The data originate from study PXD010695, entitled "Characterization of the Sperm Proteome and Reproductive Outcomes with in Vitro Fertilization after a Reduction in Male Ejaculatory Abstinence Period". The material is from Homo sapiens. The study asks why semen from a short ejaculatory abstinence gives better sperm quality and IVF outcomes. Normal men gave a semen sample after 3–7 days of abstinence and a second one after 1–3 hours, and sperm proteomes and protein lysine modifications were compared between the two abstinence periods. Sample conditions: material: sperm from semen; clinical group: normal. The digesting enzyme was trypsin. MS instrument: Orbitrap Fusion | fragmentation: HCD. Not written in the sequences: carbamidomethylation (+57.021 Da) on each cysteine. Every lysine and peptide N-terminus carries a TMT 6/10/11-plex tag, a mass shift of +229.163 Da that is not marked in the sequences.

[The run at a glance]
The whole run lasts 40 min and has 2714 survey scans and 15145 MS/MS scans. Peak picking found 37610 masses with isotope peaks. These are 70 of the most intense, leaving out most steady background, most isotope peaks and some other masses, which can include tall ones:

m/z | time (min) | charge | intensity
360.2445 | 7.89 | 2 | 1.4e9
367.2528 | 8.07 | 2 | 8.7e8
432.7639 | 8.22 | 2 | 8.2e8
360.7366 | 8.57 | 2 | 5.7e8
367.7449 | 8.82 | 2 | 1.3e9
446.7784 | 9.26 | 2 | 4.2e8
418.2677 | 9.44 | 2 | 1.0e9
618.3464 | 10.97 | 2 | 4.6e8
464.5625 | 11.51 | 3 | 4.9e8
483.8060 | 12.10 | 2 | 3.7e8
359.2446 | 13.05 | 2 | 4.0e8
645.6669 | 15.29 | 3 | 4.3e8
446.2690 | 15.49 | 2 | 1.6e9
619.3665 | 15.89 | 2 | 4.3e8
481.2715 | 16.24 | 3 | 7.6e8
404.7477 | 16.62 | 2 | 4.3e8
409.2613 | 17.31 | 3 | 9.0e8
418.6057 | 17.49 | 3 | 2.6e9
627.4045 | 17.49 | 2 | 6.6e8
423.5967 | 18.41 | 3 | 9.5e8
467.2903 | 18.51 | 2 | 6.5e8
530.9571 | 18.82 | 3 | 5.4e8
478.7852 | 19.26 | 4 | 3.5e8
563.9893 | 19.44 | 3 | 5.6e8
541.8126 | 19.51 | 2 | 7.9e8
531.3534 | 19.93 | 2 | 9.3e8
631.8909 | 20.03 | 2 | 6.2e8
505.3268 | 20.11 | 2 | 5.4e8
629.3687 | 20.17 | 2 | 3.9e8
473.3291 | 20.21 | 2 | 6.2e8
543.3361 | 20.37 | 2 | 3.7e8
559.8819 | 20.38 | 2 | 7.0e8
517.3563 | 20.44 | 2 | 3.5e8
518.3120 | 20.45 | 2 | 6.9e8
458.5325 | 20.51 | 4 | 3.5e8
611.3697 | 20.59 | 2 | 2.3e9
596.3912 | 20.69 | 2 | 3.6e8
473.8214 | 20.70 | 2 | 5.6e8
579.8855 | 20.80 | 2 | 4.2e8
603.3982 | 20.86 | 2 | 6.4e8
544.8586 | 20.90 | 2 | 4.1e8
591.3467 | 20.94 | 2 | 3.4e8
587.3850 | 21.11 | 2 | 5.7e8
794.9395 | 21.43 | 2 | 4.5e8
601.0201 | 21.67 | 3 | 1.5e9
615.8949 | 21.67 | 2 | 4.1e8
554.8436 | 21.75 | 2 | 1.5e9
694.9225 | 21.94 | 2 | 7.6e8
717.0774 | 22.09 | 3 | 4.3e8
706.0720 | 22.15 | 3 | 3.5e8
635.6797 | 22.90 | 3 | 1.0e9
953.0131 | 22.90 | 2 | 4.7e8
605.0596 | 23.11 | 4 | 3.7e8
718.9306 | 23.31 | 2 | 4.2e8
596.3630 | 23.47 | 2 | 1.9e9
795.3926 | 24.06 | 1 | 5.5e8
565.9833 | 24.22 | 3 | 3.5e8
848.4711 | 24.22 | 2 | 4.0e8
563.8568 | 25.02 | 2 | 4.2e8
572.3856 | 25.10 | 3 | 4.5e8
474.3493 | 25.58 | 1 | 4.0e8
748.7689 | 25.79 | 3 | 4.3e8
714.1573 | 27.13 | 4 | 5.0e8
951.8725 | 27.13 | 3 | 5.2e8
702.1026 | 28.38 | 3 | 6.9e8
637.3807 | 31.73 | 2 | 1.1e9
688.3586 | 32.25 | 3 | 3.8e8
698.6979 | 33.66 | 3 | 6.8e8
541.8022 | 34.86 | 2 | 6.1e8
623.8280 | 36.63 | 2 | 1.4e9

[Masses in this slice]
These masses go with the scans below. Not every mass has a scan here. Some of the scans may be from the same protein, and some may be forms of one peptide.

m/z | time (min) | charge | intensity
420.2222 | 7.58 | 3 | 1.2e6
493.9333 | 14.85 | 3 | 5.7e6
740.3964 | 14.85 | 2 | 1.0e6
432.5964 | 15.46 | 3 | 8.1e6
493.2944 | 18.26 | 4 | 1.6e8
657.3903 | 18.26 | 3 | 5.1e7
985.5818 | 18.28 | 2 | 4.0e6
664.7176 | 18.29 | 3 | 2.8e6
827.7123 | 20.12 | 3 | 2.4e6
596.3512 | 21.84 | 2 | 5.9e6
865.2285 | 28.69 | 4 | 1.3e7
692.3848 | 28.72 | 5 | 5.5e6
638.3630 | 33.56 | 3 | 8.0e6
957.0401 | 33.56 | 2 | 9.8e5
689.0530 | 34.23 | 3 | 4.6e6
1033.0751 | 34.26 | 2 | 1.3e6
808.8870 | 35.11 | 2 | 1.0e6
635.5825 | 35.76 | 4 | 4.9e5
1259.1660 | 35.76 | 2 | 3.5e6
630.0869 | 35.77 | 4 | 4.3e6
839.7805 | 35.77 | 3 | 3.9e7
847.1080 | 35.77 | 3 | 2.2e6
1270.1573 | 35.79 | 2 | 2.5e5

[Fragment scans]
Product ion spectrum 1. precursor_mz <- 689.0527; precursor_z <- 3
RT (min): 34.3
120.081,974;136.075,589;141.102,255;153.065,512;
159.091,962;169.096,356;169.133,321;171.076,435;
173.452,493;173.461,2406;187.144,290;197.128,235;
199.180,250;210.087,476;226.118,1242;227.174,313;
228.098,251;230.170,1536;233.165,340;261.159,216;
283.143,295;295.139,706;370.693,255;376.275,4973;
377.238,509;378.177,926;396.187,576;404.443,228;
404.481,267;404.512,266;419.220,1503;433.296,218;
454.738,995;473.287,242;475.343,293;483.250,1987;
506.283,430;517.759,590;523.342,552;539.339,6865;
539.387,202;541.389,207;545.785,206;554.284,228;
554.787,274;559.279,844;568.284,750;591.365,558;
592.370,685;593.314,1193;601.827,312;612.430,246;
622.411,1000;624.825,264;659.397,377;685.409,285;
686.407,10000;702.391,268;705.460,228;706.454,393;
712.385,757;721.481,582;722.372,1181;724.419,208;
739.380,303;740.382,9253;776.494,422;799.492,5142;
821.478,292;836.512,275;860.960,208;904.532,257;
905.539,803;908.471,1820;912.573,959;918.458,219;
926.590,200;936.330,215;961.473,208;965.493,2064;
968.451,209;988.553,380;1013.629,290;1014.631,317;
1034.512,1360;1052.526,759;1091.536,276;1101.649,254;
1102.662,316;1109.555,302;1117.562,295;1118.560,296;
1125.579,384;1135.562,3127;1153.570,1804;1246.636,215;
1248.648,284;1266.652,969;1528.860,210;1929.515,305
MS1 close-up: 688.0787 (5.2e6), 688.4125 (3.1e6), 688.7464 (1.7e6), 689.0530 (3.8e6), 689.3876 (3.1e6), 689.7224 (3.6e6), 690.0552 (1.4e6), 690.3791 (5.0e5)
Best candidate: FESFPAGSTLIFYK
Assignment confidence: 0.99
Protein: Torsin-1A-interacting protein 1 (TOR1AIP1, Q5JTV8) (or a close relative)
Marked peaks:
- 376.275: y1
- 539.339: y2
- 686.407: y3
- 799.492: y4
- 912.573: y5
- 1013.629: y6
- 377.238: b1
- 506.283: b2
- 593.314: b3
- 740.382: b4
- 908.471: b6
- 965.493: b7
- 1052.526: b8
- 1153.570: b9
- 1266.652: b10
- 722.372: b4-H2O
- 1034.512: b8-H2O
- 1135.562: b9-H2O
- 1248.648: b10-H2O
- 712.385: a4
- 1125.579: a9
- 141.102: internal PA-CO
- 169.096: internal PA
- 199.180: internal LI-CO
- 226.118: internal PAG
- 227.174: internal LI
- 233.165: internal IF-CO
- 261.159: internal IF
- 120.081: immonium F
- 136.075: immonium Y
- 230.170: intact tag
- 1014.631: y6 iso1

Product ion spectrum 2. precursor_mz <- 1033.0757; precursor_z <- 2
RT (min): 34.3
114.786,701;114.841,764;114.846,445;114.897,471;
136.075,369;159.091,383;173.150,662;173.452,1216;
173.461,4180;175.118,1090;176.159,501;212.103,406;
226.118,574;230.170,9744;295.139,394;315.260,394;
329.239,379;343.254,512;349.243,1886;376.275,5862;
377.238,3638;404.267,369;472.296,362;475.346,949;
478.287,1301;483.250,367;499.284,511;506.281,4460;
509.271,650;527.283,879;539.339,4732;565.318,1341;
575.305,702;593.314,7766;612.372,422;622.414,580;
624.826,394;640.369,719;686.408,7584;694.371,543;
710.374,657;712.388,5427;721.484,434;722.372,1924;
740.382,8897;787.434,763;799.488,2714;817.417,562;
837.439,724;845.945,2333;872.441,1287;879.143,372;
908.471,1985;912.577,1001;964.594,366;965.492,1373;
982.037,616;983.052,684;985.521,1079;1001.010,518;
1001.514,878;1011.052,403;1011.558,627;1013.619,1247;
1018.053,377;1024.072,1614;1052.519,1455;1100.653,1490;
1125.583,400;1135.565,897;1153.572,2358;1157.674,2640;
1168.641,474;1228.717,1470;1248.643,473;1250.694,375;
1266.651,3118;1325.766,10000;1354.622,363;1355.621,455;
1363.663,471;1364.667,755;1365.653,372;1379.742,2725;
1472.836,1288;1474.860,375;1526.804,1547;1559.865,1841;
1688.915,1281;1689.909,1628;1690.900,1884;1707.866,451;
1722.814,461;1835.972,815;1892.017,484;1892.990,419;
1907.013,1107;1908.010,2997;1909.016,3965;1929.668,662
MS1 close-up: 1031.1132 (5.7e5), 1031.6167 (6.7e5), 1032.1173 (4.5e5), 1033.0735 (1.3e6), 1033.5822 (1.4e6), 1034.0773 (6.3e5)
Same neutral mass as scan 1, in a different charge state and at about the same time. Shared peaks include that scan's b9, b10, y1, y2, y3, y4, y5 and y6.
Best candidate: FESFPAGSTLIFYK
Assignment confidence: 0.99
Protein: Torsin-1A-interacting protein 1 (TOR1AIP1, Q5JTV8) (or a close relative)
Marked peaks:
- 376.275: y1
- 539.339: y2
- 686.408: y3
- 799.488: y4
- 912.577: y5
- 1013.619: y6
- 1100.653: y7
- 1157.674: y8
- 1228.717: y9
- 1325.766: y10
- 1472.836: y11
- 1559.865: y12
- 1688.915: y13
- 377.238: b1
- 506.281: b2
- 593.314: b3
- 740.382: b4
- 837.439: b5
- 908.471: b6
- 965.492: b7
- 1052.519: b8
- 1153.572: b9
- 1266.651: b10
- 1379.742: b11
- 1526.804: b12
- 575.305: b3-H2O
- 722.372: b4-H2O
- 1135.565: b9-H2O
- 1248.643: b10-H2O
- 349.243: a1
- 478.287: a2
- 565.318: a3
- 712.388: a4
- 1125.583: a9
- 1024.072: precursor-H2O 2+
- 226.118: internal PAG
- 527.283: internal PAGSTL
- 136.075: immonium Y
- 230.170: intact tag
- 1689.909: y13 iso1
- 1690.900: y13 iso2

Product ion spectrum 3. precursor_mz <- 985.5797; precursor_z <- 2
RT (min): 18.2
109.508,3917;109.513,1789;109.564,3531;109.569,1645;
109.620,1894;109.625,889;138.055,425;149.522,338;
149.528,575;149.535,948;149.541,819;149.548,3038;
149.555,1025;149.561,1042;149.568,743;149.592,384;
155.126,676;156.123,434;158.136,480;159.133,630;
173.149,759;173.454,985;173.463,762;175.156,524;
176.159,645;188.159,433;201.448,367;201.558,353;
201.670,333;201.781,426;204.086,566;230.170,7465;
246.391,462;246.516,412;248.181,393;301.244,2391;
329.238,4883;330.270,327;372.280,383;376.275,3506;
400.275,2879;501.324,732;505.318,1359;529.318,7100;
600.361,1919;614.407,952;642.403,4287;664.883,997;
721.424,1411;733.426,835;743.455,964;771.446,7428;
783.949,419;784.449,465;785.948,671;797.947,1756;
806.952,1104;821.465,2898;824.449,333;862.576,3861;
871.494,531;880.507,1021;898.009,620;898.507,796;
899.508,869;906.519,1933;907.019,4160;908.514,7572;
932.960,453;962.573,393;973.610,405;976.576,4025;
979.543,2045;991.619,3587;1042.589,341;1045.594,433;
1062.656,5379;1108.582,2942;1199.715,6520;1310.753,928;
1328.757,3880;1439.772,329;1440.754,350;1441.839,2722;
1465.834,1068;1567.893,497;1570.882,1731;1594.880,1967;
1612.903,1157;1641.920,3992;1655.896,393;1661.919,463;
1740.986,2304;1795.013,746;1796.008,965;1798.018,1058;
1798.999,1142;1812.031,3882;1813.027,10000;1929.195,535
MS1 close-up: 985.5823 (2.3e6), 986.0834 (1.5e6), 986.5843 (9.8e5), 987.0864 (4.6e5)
Best candidate: VAEIEHAEKEK
Assignment confidence: 0.99
Protein: T-complex protein 1 subunit beta (CCT2, P78371)
Marked peaks:
- 376.275: y1
- 505.318: y2
- 862.576: y3
- 991.619: y4
- 1062.656: y5
- 1199.715: y6
- 600.361: y6 2+
- 1328.757: y7
- 664.883: y7 2+
- 1441.839: y8
- 721.424: y8 2+
- 1570.882: y9
- 785.948: y9 2+
- 1641.920: y10
- 821.465: y10 2+
- 329.238: b1
- 400.275: b2
- 529.318: b3
- 642.403: b4
- 771.446: b5
- 979.543: b7
- 1108.582: b8
- 1465.834: b9
- 733.426: b9 2+
- 1594.880: b10
- 797.947: b10 2+
- 973.610: y4-H2O
- 1310.753: y7-H2O
- 301.244: a1
- 372.280: a2
- 501.324: a3
- 614.407: a4
- 976.576: precursor-H2O 2+
- 230.170: intact tag

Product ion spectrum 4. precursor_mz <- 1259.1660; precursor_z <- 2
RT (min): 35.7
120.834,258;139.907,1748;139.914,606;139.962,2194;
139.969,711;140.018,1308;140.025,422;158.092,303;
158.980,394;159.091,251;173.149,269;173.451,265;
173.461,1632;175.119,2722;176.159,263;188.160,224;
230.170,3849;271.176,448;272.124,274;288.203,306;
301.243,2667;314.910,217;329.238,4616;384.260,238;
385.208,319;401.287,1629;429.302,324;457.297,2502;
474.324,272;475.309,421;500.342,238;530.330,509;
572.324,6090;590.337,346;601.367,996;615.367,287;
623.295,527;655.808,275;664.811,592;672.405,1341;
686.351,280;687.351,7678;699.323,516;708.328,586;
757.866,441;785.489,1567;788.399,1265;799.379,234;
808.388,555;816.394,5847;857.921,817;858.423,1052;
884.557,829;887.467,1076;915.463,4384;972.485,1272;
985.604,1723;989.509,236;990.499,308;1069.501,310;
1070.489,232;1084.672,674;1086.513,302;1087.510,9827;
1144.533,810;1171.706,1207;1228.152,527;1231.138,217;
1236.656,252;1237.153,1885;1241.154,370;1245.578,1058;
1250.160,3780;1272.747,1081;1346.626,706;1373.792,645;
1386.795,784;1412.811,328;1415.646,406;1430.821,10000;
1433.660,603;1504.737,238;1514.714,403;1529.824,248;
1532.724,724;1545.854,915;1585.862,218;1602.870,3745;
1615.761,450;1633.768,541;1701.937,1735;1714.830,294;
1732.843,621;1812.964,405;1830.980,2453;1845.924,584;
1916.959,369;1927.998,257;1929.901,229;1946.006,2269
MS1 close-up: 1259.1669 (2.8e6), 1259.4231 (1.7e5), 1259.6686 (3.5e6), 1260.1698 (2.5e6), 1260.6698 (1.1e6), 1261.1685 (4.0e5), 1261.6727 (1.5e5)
Best candidate: VQDDEVGDGTTSVTVLAAELLR
Assignment confidence: 0.99
Protein: T-complex protein 1 subunit beta (CCT2, P78371)
Marked peaks:
- 175.119: y1
- 288.203: y2
- 401.287: y3
- 530.330: y4
- 601.367: y5
- 672.405: y6
- 785.489: y7
- 884.557: y8
- 985.604: y9
- 1084.672: y10
- 1171.706: y11
- 1272.747: y12
- 1373.792: y13
- 1430.821: y14
- 1545.854: y15
- 1602.870: y16
- 1701.937: y17
- 1830.980: y18
- 1946.006: y19
- 329.238: b1
- 457.297: b2
- 572.324: b3
- 687.351: b4
- 816.394: b5
- 915.463: b6
- 972.485: b7
- 1087.510: b8
- 1144.533: b9
- 1245.578: b10
- 1346.626: b11
- 1433.660: b12
- 1532.724: b13
- 1633.768: b14
- 1732.843: b15
- 1845.924: b16
- 1916.959: b17
- 158.092: y1-NH3
- 271.176: y2-NH3
- 384.260: y3-NH3
- 1412.811: y14-H2O
- 1812.964: y18-H2O
- 1927.998: y19-H2O
- 1069.501: b8-H2O
- 1070.489: b8-NH3
- 1415.646: b12-H2O
- 1514.714: b13-H2O
- 1615.761: b14-H2O
- 1714.830: b15-H2O
- 301.243: a1
- 429.302: a2
- 788.399: a5
- 887.467: a6
- 1504.737: a13
- 1250.160: precursor-H2O 2+
- 272.124: internal VGD
- 385.208: internal LAAE
- 230.170: intact tag

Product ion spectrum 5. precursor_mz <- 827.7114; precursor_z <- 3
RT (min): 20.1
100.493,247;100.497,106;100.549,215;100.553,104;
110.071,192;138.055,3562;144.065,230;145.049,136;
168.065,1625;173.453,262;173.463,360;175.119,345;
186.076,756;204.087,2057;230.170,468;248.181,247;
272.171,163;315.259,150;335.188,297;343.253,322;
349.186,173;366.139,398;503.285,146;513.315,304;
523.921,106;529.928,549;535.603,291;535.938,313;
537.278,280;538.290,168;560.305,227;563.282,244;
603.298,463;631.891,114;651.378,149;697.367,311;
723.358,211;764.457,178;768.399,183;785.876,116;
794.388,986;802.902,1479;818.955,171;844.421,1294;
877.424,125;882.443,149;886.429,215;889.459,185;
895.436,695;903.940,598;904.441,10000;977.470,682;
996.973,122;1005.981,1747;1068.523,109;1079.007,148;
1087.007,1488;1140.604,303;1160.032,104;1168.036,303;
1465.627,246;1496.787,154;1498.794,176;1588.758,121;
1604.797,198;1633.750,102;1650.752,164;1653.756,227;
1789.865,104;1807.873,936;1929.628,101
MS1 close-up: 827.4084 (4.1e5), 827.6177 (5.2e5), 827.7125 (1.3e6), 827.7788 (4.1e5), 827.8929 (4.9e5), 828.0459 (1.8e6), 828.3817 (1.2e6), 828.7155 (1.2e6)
Best candidate: LCGHAN(+876.32)WSQFR
Assignment confidence: 0.90
Protein: Insulin-like peptide INSL6 (INSL6, Q9Y581)
Marked peaks:
- 175.119: y1
- 537.278: y4
- 723.358: y5
- 343.253: b1
- 503.285: b2
- 560.305: b3
- 697.367: b4
- 349.186: b4 2+
- 768.399: b5
- 882.443: b6
- 1068.523: b7
- 315.259: a1
- 138.055: ox HexNAc fragment
- 144.065: ox HexNAc fragment
- 168.065: ox HexNAc-2H2O
- 186.076: ox HexNAc-H2O
- 204.087: ox HexNAc
- 366.139: ox HexHexNAc
- 535.603: Y0 3+
- 603.298: Y1 3+
- 802.902: Y0 2+
- 904.441: Y1 2+
- 977.470: Y1+Fuc 2+
- 1005.981: Y2 2+
- 1079.007: Y2+Fuc 2+
- 1087.007: Y3 2+
- 1168.036: Y4 2+
- 1604.797: Y0
- 1807.873: Y1
- 110.071: immonium H
- 230.170: intact tag
- 535.938: Y0 3+ iso1

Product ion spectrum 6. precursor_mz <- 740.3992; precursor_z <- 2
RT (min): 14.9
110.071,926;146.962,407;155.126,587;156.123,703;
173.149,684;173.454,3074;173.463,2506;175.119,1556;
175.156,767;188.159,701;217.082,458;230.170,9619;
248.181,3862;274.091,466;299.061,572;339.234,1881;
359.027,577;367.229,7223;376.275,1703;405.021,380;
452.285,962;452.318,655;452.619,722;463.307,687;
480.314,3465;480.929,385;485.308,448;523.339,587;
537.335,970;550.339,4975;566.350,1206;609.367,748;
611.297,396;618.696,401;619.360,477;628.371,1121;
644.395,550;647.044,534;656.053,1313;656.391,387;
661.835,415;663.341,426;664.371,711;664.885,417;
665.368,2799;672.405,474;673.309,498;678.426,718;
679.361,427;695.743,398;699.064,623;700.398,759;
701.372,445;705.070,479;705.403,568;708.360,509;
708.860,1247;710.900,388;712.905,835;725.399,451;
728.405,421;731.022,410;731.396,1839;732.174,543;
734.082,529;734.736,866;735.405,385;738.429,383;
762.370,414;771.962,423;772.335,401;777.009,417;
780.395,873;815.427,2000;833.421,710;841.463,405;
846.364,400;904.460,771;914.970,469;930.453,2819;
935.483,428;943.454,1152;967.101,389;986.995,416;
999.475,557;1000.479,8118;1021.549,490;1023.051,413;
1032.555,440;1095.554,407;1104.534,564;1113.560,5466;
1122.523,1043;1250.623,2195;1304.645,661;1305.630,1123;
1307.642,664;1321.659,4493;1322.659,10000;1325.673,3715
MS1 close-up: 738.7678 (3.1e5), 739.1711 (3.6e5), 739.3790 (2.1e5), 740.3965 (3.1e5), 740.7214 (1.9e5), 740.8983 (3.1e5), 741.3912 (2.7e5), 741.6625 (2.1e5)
Best candidate: HIGYDDSSK
Assignment confidence: 0.99
Protein: S-adenosylmethionine synthase isoform type-2 (MAT2A, P31153)
Marked peaks:
- 376.275: y1
- 463.307: y2
- 550.339: y3
- 665.368: y4
- 780.395: y5
- 943.454: y6
- 1000.479: y7
- 1113.560: y8
- 367.229: b1
- 480.314: b2
- 537.335: b3
- 700.398: b4
- 815.427: b5
- 930.453: b6
- 1095.554: y8-H2O
- 999.475: b7-H2O
- 339.234: a1
- 452.318: a2
- 672.405: a4
- 731.396: precursor-H2O 2+
- 110.071: immonium H
- 230.170: intact tag

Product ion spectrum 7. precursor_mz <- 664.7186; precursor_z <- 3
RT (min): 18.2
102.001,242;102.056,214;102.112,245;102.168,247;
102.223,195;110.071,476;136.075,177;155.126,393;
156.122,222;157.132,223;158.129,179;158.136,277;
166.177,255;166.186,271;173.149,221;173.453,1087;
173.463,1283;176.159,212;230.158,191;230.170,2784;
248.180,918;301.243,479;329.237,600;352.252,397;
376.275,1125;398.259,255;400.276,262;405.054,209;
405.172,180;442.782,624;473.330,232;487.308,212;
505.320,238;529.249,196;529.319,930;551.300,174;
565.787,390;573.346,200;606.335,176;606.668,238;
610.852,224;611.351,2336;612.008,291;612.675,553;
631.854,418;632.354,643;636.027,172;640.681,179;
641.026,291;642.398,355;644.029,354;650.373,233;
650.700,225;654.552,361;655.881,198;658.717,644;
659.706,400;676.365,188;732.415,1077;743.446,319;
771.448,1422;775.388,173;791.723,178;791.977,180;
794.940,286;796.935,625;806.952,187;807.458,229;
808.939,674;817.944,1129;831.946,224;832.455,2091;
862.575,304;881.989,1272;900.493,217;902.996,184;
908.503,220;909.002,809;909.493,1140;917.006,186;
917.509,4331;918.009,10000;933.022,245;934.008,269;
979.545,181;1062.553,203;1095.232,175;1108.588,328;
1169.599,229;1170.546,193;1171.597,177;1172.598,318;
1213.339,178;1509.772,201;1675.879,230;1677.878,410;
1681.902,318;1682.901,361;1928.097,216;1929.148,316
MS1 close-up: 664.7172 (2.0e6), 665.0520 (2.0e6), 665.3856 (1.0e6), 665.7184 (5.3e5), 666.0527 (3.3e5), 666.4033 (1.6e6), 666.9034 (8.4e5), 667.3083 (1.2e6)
Against scan 3, this peptide measures about 21.99 Da heavier. Recurring here: that scan's b2, b3, b4, b5, b7, y1, y2 and y3. Moved by the same mass, divided by the ion's charge: that scan's b10 2+ to 808.939, y6 2+ to 611.351, y8 2+ to 732.415, y9 2+ to 796.935, y10 2+ to 832.455.
Best candidate: VAEIEHAEKEK with a sodium ion in place of a proton (+21.982 Da) (unlocalised)
Assignment confidence: 0.90
Protein: T-complex protein 1 subunit beta (CCT2, P78371)
Marked peaks:
- 376.275: y1
- 505.320: y2
- 862.575: y3
- 611.351: y6 2+
- 732.415: y8 2+
- 796.935: y9 2+
- 832.455: y10 2+
- 329.237: b1
- 400.276: b2
- 529.319: b3
- 642.398: b4
- 771.448: b5
- 908.503: b6
- 979.545: b7
- 565.787: b8 2+
- 808.939: b10 2+
- 487.308: y2-H2O
- 301.243: a1
- 743.446: a5
- 658.717: precursor-H2O 3+
- 102.056: immonium E
- 110.071: immonium H
- 230.170: intact tag

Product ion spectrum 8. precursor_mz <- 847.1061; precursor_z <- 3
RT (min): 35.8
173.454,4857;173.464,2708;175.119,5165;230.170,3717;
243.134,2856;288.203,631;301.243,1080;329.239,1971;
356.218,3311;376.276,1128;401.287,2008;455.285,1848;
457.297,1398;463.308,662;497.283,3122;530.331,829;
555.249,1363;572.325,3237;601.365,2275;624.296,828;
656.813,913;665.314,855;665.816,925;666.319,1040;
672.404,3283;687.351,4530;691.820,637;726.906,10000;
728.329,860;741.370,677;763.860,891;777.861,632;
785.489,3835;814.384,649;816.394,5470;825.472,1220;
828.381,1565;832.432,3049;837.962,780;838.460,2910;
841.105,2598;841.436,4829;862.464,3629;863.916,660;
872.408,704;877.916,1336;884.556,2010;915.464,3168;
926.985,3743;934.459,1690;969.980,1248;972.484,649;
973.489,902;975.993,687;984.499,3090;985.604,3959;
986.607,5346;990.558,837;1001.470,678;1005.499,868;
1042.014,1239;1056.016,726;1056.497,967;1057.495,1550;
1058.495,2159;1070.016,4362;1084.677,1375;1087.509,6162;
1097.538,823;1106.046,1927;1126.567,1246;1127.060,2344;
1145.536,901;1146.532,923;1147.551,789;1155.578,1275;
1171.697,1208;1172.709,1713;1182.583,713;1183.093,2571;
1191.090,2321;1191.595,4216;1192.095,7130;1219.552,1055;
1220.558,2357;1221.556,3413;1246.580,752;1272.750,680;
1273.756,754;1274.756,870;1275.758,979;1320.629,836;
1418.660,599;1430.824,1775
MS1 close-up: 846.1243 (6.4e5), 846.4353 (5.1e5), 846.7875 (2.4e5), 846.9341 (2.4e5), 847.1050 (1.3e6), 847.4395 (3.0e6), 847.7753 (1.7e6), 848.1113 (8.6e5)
Compared with scan 4, this peptide measures about 21.98 Da heavier. The peaks in common include that scan's y6, y7, y8, y9, y10, y11, y12 and y14.
Best candidate: VQDDEVGDGTTSVTVLAAELLR and a sodium ion in place of a proton (+21.982 Da), position not fixed by the fragments
Assignment confidence: 0.90
Protein: T-complex protein 1 subunit beta (CCT2, P78371)
Marked peaks:
- 175.119: y1
- 288.203: y2
- 401.287: y3
- 530.331: y4
- 601.365: y5
- 672.404: y6
- 785.489: y7
- 884.556: y8
- 985.604: y9
- 1084.677: y10
- 1171.697: y11
- 1272.750: y12
- 1430.824: y14
- 862.464: y17 2+
- 926.985: y18 2+
- 984.499: y19 2+
- 1042.014: y20 2+
- 1106.046: y21 2+
- 329.239: b1
- 457.297: b2
- 572.325: b3
- 687.351: b4
- 816.394: b5
- 915.464: b6
- 972.484: b7
- 975.993: y19-NH3 2+
- 1097.538: y21-NH3 2+
- 301.243: a1
- 841.105: precursor-H2O 3+
- 841.436: precursor-NH3 3+
- 356.218: internal ELL
- 230.170: intact tag
- 1172.709: y11 iso1
- 1273.756: y12 iso1
- 1274.756: y12 iso2
- 1275.758: y12 iso3

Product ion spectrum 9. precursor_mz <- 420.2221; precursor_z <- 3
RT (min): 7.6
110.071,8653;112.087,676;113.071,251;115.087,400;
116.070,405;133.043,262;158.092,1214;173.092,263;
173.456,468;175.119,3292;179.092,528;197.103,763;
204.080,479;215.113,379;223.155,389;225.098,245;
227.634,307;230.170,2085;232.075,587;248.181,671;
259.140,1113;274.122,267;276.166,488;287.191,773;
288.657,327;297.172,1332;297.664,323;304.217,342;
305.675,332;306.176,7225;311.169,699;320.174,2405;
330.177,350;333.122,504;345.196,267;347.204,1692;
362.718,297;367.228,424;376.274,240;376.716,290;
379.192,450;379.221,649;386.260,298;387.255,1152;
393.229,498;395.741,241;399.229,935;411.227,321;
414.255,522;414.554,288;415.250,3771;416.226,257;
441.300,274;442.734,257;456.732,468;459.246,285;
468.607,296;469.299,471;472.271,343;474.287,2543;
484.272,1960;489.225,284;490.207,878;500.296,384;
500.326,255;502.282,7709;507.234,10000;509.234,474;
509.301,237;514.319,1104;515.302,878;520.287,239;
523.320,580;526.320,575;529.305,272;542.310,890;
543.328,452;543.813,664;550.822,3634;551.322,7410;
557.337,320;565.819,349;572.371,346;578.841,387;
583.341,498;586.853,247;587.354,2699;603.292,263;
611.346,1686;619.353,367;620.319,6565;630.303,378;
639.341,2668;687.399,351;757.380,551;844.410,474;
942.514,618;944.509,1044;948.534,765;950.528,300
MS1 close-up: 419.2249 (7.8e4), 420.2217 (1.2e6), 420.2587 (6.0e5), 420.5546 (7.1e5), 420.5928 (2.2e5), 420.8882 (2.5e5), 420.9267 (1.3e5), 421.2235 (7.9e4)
Best candidate: GQSHICATR
Assignment confidence: 0.99
Protein: Ubiquilin-like protein (UBQLNL, Q8IYU4)
Marked peaks:
- 175.119: y1
- 276.166: y2
- 347.204: y3
- 507.234: y4
- 620.319: y5
- 757.380: y6
- 379.192: y6 2+
- 844.410: y7
- 287.191: b1
- 415.250: b2
- 502.282: b3
- 639.341: b4
- 320.174: b4 2+
- 376.716: b5 2+
- 456.732: b6 2+
- 158.092: y1-NH3
- 259.140: y2-NH3
- 330.177: y3-NH3
- 489.225: y4-H2O
- 490.207: y4-NH3
- 603.292: y5-NH3
- 484.272: b3-H2O
- 311.169: b4-H2O 2+
- 387.255: a2
- 474.287: a3
- 611.346: a4
- 173.092: internal AT
- 197.103: internal SH-CO
- 204.080: internal CA-CO
- 225.098: internal SH
- 232.075: internal CA
- 274.122: internal IC
- 333.122: internal CAT
- 110.071: immonium H
- 112.087: immonium R-NH3
- 133.043: immonium C(cam)
- 230.170: intact tag

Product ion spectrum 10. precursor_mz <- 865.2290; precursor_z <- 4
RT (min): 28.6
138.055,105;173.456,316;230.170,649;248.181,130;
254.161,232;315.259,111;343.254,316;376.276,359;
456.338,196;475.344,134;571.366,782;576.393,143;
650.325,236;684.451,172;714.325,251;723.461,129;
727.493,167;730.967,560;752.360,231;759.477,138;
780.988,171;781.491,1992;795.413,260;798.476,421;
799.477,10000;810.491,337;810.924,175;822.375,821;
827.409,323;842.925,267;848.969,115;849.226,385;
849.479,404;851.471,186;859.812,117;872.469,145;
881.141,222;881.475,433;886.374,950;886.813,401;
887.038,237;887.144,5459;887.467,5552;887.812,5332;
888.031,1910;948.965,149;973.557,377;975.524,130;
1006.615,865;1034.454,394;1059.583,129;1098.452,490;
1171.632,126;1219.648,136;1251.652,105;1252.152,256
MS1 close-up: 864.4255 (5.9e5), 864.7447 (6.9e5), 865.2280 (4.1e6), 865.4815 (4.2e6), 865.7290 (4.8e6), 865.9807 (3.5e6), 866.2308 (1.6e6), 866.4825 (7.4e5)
Best candidate: LLDLDPRPTM(+15.99)DGDPDTPKPVSFTVK
Assignment confidence: 0.99
Protein: Cathelicidin antimicrobial peptide (CAMP, P49913)
Marked peaks:
- 376.276: y1
- 475.344: y2
- 576.393: y3
- 723.461: y4
- 810.491: y5
- 1006.615: y7
- 730.967: y9 2+
- 781.491: y10 2+
- 973.557: y14 2+
- 887.144: y20 3+
- 343.254: b1
- 456.338: b2
- 571.366: b3
- 684.451: b4
- 799.477: b5
- 842.925: b13 2+
- 948.965: b15 2+
- 315.259: a1
- 849.226: precursor-CH4SO 4+
- 254.161: internal PR
- 714.325: internal PRPTM(+15.99)D
- 230.170: intact tag
- 849.479: precursor-CH4SO 4+ iso1

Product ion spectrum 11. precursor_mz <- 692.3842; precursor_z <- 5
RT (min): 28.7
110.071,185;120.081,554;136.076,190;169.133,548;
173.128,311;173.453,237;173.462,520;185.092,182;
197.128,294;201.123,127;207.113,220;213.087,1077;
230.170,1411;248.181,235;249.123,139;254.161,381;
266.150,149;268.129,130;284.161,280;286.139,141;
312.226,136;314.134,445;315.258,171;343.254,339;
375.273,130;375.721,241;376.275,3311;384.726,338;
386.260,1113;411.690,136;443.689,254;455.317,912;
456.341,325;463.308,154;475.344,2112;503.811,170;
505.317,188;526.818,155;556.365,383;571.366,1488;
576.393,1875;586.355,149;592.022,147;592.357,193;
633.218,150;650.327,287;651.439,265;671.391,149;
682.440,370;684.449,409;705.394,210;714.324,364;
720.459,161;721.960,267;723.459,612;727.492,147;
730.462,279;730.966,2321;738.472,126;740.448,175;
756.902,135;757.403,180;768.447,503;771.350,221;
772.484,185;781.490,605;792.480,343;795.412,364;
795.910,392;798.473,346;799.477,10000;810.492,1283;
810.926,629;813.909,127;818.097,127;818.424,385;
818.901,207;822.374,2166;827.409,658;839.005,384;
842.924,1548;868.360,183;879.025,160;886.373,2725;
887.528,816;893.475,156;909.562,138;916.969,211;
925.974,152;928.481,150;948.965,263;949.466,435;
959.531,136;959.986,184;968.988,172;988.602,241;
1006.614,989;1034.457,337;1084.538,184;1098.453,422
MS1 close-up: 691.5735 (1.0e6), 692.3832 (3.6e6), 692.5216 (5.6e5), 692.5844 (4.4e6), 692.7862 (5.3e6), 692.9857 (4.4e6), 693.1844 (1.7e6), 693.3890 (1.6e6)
Same neutral mass as scan 10, at another charge and at about the same time. The peaks in common include that scan's y1, y2, y3, y4, y5, y7, y9 2+ and y10 2+.
Best candidate: LLDLDPRPTM(+15.99)DGDPDTPKPVSFTVK
Assignment confidence: 0.99
Protein: Cathelicidin antimicrobial peptide (CAMP, P49913)
Marked peaks:
- 376.275: y1
- 475.344: y2
- 576.393: y3
- 723.459: y4
- 810.492: y5
- 909.562: y6
- 1006.614: y7
- 503.811: y7 2+
- 682.440: y8 2+
- 730.966: y9 2+
- 781.490: y10 2+
- 839.005: y11 2+
- 887.528: y12 2+
- 592.022: y12 3+
- 343.254: b1
- 456.341: b2
- 571.366: b3
- 684.449: b4
- 799.477: b5
- 526.818: b7 2+
- 756.902: b11 2+
- 842.924: b13 2+
- 948.965: b15 2+
- 818.097: b18 3+
- 792.480: y5-H2O
- 988.602: y7-H2O
- 721.960: y9-H2O 2+
- 772.484: y10-H2O 2+
- 315.258: a1
- 169.133: internal PV-CO
- 173.128: internal TV-CO
- 185.092: internal DP-CO
- 197.128: internal PV
- 201.123: internal TV
- 213.087: internal DP
- 249.123: internal FT
- 254.161: internal PR
- 266.150: internal PVS-H2O
- 284.161: internal PVS
- 314.134: internal PDT
- 455.317: internal PK
- 556.365: internal TPK
- 633.218: internal PTM(+15.99)DGD
- 651.439: internal PKPV
- 671.391: internal DTPK
- 714.324: internal PRPTM(+15.99)D
- 738.472: internal PKPVS
- 768.447: internal PDTPK
- 120.081: immonium F
- 230.170: intact tag
- 592.357: y12 3+ iso1
- 757.403: b11 2+ iso1
- 949.466: b15 2+ iso1

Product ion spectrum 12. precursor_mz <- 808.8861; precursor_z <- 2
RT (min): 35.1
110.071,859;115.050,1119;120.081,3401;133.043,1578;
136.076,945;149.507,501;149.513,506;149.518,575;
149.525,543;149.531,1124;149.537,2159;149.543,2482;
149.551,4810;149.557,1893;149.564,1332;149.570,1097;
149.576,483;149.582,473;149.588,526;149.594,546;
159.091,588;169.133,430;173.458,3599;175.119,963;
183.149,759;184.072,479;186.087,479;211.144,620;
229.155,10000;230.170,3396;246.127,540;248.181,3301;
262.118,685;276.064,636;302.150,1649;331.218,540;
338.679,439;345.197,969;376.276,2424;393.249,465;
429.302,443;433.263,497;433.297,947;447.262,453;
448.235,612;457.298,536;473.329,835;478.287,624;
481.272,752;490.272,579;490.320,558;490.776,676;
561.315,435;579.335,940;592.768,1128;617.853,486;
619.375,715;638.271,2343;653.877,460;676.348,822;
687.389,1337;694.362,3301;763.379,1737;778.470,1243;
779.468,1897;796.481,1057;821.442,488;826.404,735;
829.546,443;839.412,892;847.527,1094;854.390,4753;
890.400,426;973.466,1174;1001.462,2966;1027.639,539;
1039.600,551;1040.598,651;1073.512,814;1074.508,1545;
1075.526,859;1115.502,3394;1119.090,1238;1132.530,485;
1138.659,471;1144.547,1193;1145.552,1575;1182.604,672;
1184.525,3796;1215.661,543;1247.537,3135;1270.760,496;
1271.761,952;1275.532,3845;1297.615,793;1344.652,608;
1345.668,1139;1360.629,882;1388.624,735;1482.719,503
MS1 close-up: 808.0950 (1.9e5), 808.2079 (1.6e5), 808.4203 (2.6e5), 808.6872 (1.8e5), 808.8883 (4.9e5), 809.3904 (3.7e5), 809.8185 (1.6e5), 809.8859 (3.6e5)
Best candidate: TFTDCFNCLPI
Assignment confidence: 0.99
Protein: Serine/threonine-protein phosphatase PP1-alpha catalytic subunit (PPP1CA, P62136) (or a close relative)
Marked peaks:
- 229.155: y2
- 763.379: y6
- 331.218: b1
- 478.287: b2
- 579.335: b3
- 694.362: b4
- 854.390: b5
- 1001.462: b6
- 1115.502: b7
- 1275.532: b8
- 1388.624: b9
- 211.144: y2-H2O
- 676.348: b4-H2O
- 973.466: a6
- 1247.537: a8
- 1360.629: a9
- 120.081: immonium F
- 133.043: immonium C(cam)
- 230.170: intact tag

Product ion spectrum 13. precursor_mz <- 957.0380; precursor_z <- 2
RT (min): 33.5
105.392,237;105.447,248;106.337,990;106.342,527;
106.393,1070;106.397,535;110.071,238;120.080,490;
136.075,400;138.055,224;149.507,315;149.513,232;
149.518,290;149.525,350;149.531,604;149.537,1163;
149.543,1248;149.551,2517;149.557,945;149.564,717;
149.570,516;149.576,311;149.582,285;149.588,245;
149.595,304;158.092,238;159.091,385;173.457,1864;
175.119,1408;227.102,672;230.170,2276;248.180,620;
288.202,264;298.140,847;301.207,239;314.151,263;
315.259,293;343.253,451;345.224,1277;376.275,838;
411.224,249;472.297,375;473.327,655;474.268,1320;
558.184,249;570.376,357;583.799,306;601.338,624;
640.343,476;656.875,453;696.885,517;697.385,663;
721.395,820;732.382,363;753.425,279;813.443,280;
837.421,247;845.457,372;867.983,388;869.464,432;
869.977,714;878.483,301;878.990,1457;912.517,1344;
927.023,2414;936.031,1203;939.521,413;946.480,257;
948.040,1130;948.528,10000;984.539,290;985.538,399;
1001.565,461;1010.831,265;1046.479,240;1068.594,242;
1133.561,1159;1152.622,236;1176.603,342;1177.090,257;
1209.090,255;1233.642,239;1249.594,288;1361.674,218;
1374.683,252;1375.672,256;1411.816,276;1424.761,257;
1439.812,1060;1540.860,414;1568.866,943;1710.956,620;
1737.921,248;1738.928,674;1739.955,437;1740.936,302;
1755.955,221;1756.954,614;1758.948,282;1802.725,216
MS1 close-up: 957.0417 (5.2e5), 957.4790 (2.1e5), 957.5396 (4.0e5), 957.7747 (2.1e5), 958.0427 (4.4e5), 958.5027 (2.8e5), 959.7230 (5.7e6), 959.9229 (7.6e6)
Best candidate: LEEMLRPLVEEGLR
Assignment confidence: 0.99
Protein: Delta-aminolevulinic acid dehydratase (ALAD, P13716)
Marked peaks:
- 175.119: y1
- 288.202: y2
- 345.224: y3
- 474.268: y4
- 912.517: y8
- 656.875: y11 2+
- 721.395: y12 2+
- 343.253: b1
- 472.297: b2
- 601.338: b3
- 732.382: b4
- 845.457: b5
- 1001.565: b6
- 1439.812: b10
- 1568.866: b11
- 813.443: b12 2+
- 869.977: b13 2+
- 158.092: y1-NH3
- 1424.761: y12-NH3
- 984.539: b6-NH3
- 315.259: a1
- 1411.816: a10
- 1540.860: a11
- 948.040: precursor-H2O 2+
- 948.528: precursor-NH3 2+
- 230.170: intact tag

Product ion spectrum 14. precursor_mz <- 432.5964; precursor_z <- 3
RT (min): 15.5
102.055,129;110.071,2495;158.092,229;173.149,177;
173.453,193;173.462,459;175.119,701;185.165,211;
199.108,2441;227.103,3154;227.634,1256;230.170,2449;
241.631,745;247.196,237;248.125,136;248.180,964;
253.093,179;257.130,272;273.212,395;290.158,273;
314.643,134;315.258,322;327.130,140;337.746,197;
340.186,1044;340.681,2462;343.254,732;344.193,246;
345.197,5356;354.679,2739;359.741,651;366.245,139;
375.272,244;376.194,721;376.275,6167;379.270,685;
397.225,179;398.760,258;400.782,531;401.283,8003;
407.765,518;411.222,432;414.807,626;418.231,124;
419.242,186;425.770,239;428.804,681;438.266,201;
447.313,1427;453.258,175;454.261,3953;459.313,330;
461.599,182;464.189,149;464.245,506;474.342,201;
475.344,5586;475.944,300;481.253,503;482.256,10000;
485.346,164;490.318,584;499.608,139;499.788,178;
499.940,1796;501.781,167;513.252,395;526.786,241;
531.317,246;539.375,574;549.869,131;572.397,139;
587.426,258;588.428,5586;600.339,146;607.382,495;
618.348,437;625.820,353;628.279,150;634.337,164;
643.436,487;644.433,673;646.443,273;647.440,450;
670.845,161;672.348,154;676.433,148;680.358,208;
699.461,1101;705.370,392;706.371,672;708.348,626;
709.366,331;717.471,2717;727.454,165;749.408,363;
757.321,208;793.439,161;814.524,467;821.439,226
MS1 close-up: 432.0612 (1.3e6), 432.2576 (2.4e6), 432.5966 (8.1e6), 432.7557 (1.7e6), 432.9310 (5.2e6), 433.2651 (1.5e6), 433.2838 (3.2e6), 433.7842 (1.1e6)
Best candidate: DHPELVK
Assignment confidence: 0.98
Protein: T-complex protein 1 subunit beta (CCT2, P78371)
Marked peaks:
- 376.275: y1
- 475.344: y2
- 588.428: y3
- 717.471: y4
- 814.524: y5
- 407.765: y5 2+
- 345.197: b1
- 482.256: b2
- 241.631: b2 2+
- 290.158: b3 2+
- 708.348: b4
- 354.679: b4 2+
- 821.439: b5
- 411.222: b5 2+
- 699.461: y4-H2O
- 398.760: y5-H2O 2+
- 464.245: b2-H2O
- 454.261: a2
- 680.358: a4
- 793.439: a5
- 199.108: internal PE-CO
- 227.103: internal PE
- 340.186: internal PEL
- 102.055: immonium E
- 110.071: immonium H
- 230.170: intact tag

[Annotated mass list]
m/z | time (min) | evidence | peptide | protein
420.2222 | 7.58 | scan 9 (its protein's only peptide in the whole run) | GQSHICATR | UBQLNL (rests on one peptide)
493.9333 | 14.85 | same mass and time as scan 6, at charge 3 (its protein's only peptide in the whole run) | HIGYDDSSK | MAT2A (rests on one peptide)
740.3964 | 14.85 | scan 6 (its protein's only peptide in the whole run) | HIGYDDSSK | MAT2A (rests on one peptide)
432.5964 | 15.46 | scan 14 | DHPELVK | CCT2
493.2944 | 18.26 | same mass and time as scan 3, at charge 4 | VAEIEHAEKEK | CCT2
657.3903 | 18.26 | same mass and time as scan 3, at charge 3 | VAEIEHAEKEK | CCT2
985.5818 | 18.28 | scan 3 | VAEIEHAEKEK | CCT2
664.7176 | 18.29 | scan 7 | VAEIEHAEKEK and a sodium ion in place of a proton (+21.982 Da), position not fixed by the fragments | CCT2
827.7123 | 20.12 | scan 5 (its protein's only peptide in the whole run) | LCGHAN(+876.32)WSQFR | INSL6 (rests on one peptide)
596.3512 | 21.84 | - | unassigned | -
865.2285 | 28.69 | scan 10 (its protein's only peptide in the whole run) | LLDLDPRPTM(+15.99)DGDPDTPKPVSFTVK | CAMP (rests on one peptide)
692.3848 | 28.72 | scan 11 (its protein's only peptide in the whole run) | LLDLDPRPTM(+15.99)DGDPDTPKPVSFTVK | CAMP (rests on one peptide)
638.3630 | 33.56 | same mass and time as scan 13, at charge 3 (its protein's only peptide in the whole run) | LEEMLRPLVEEGLR | ALAD (rests on one peptide)
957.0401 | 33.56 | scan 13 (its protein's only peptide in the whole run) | LEEMLRPLVEEGLR | ALAD (rests on one peptide)
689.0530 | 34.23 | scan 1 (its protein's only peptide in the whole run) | FESFPAGSTLIFYK | TOR1AIP1 (or a close relative) (rests on one peptide)
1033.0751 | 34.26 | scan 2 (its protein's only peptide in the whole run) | FESFPAGSTLIFYK | TOR1AIP1 (or a close relative) (rests on one peptide)
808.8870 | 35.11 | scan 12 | TFTDCFNCLPI | PPP1CA (or a close relative)
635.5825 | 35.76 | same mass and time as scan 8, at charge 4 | VQDDEVGDGTTSVTVLAAELLR plus a sodium ion in place of a proton (+21.982 Da), site not determined | CCT2
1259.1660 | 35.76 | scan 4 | VQDDEVGDGTTSVTVLAAELLR | CCT2
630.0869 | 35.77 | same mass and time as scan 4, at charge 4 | VQDDEVGDGTTSVTVLAAELLR | CCT2
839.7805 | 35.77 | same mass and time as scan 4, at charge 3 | VQDDEVGDGTTSVTVLAAELLR | CCT2
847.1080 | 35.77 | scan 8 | VQDDEVGDGTTSVTVLAAELLR, carrying a sodium ion in place of a proton (+21.982 Da) at an undetermined site | CCT2
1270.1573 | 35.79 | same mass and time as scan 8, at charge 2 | VQDDEVGDGTTSVTVLAAELLR and a sodium ion in place of a proton (+21.982 Da), position not fixed by the fragments | CCT2

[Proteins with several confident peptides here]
- Scans 3, 4, 7, 8 and 14: 3 peptides of T-complex protein 1 subunit beta (CCT2, P78371). These scans cover residues 90-111, 264-274 and 336-342 of its 535 residues.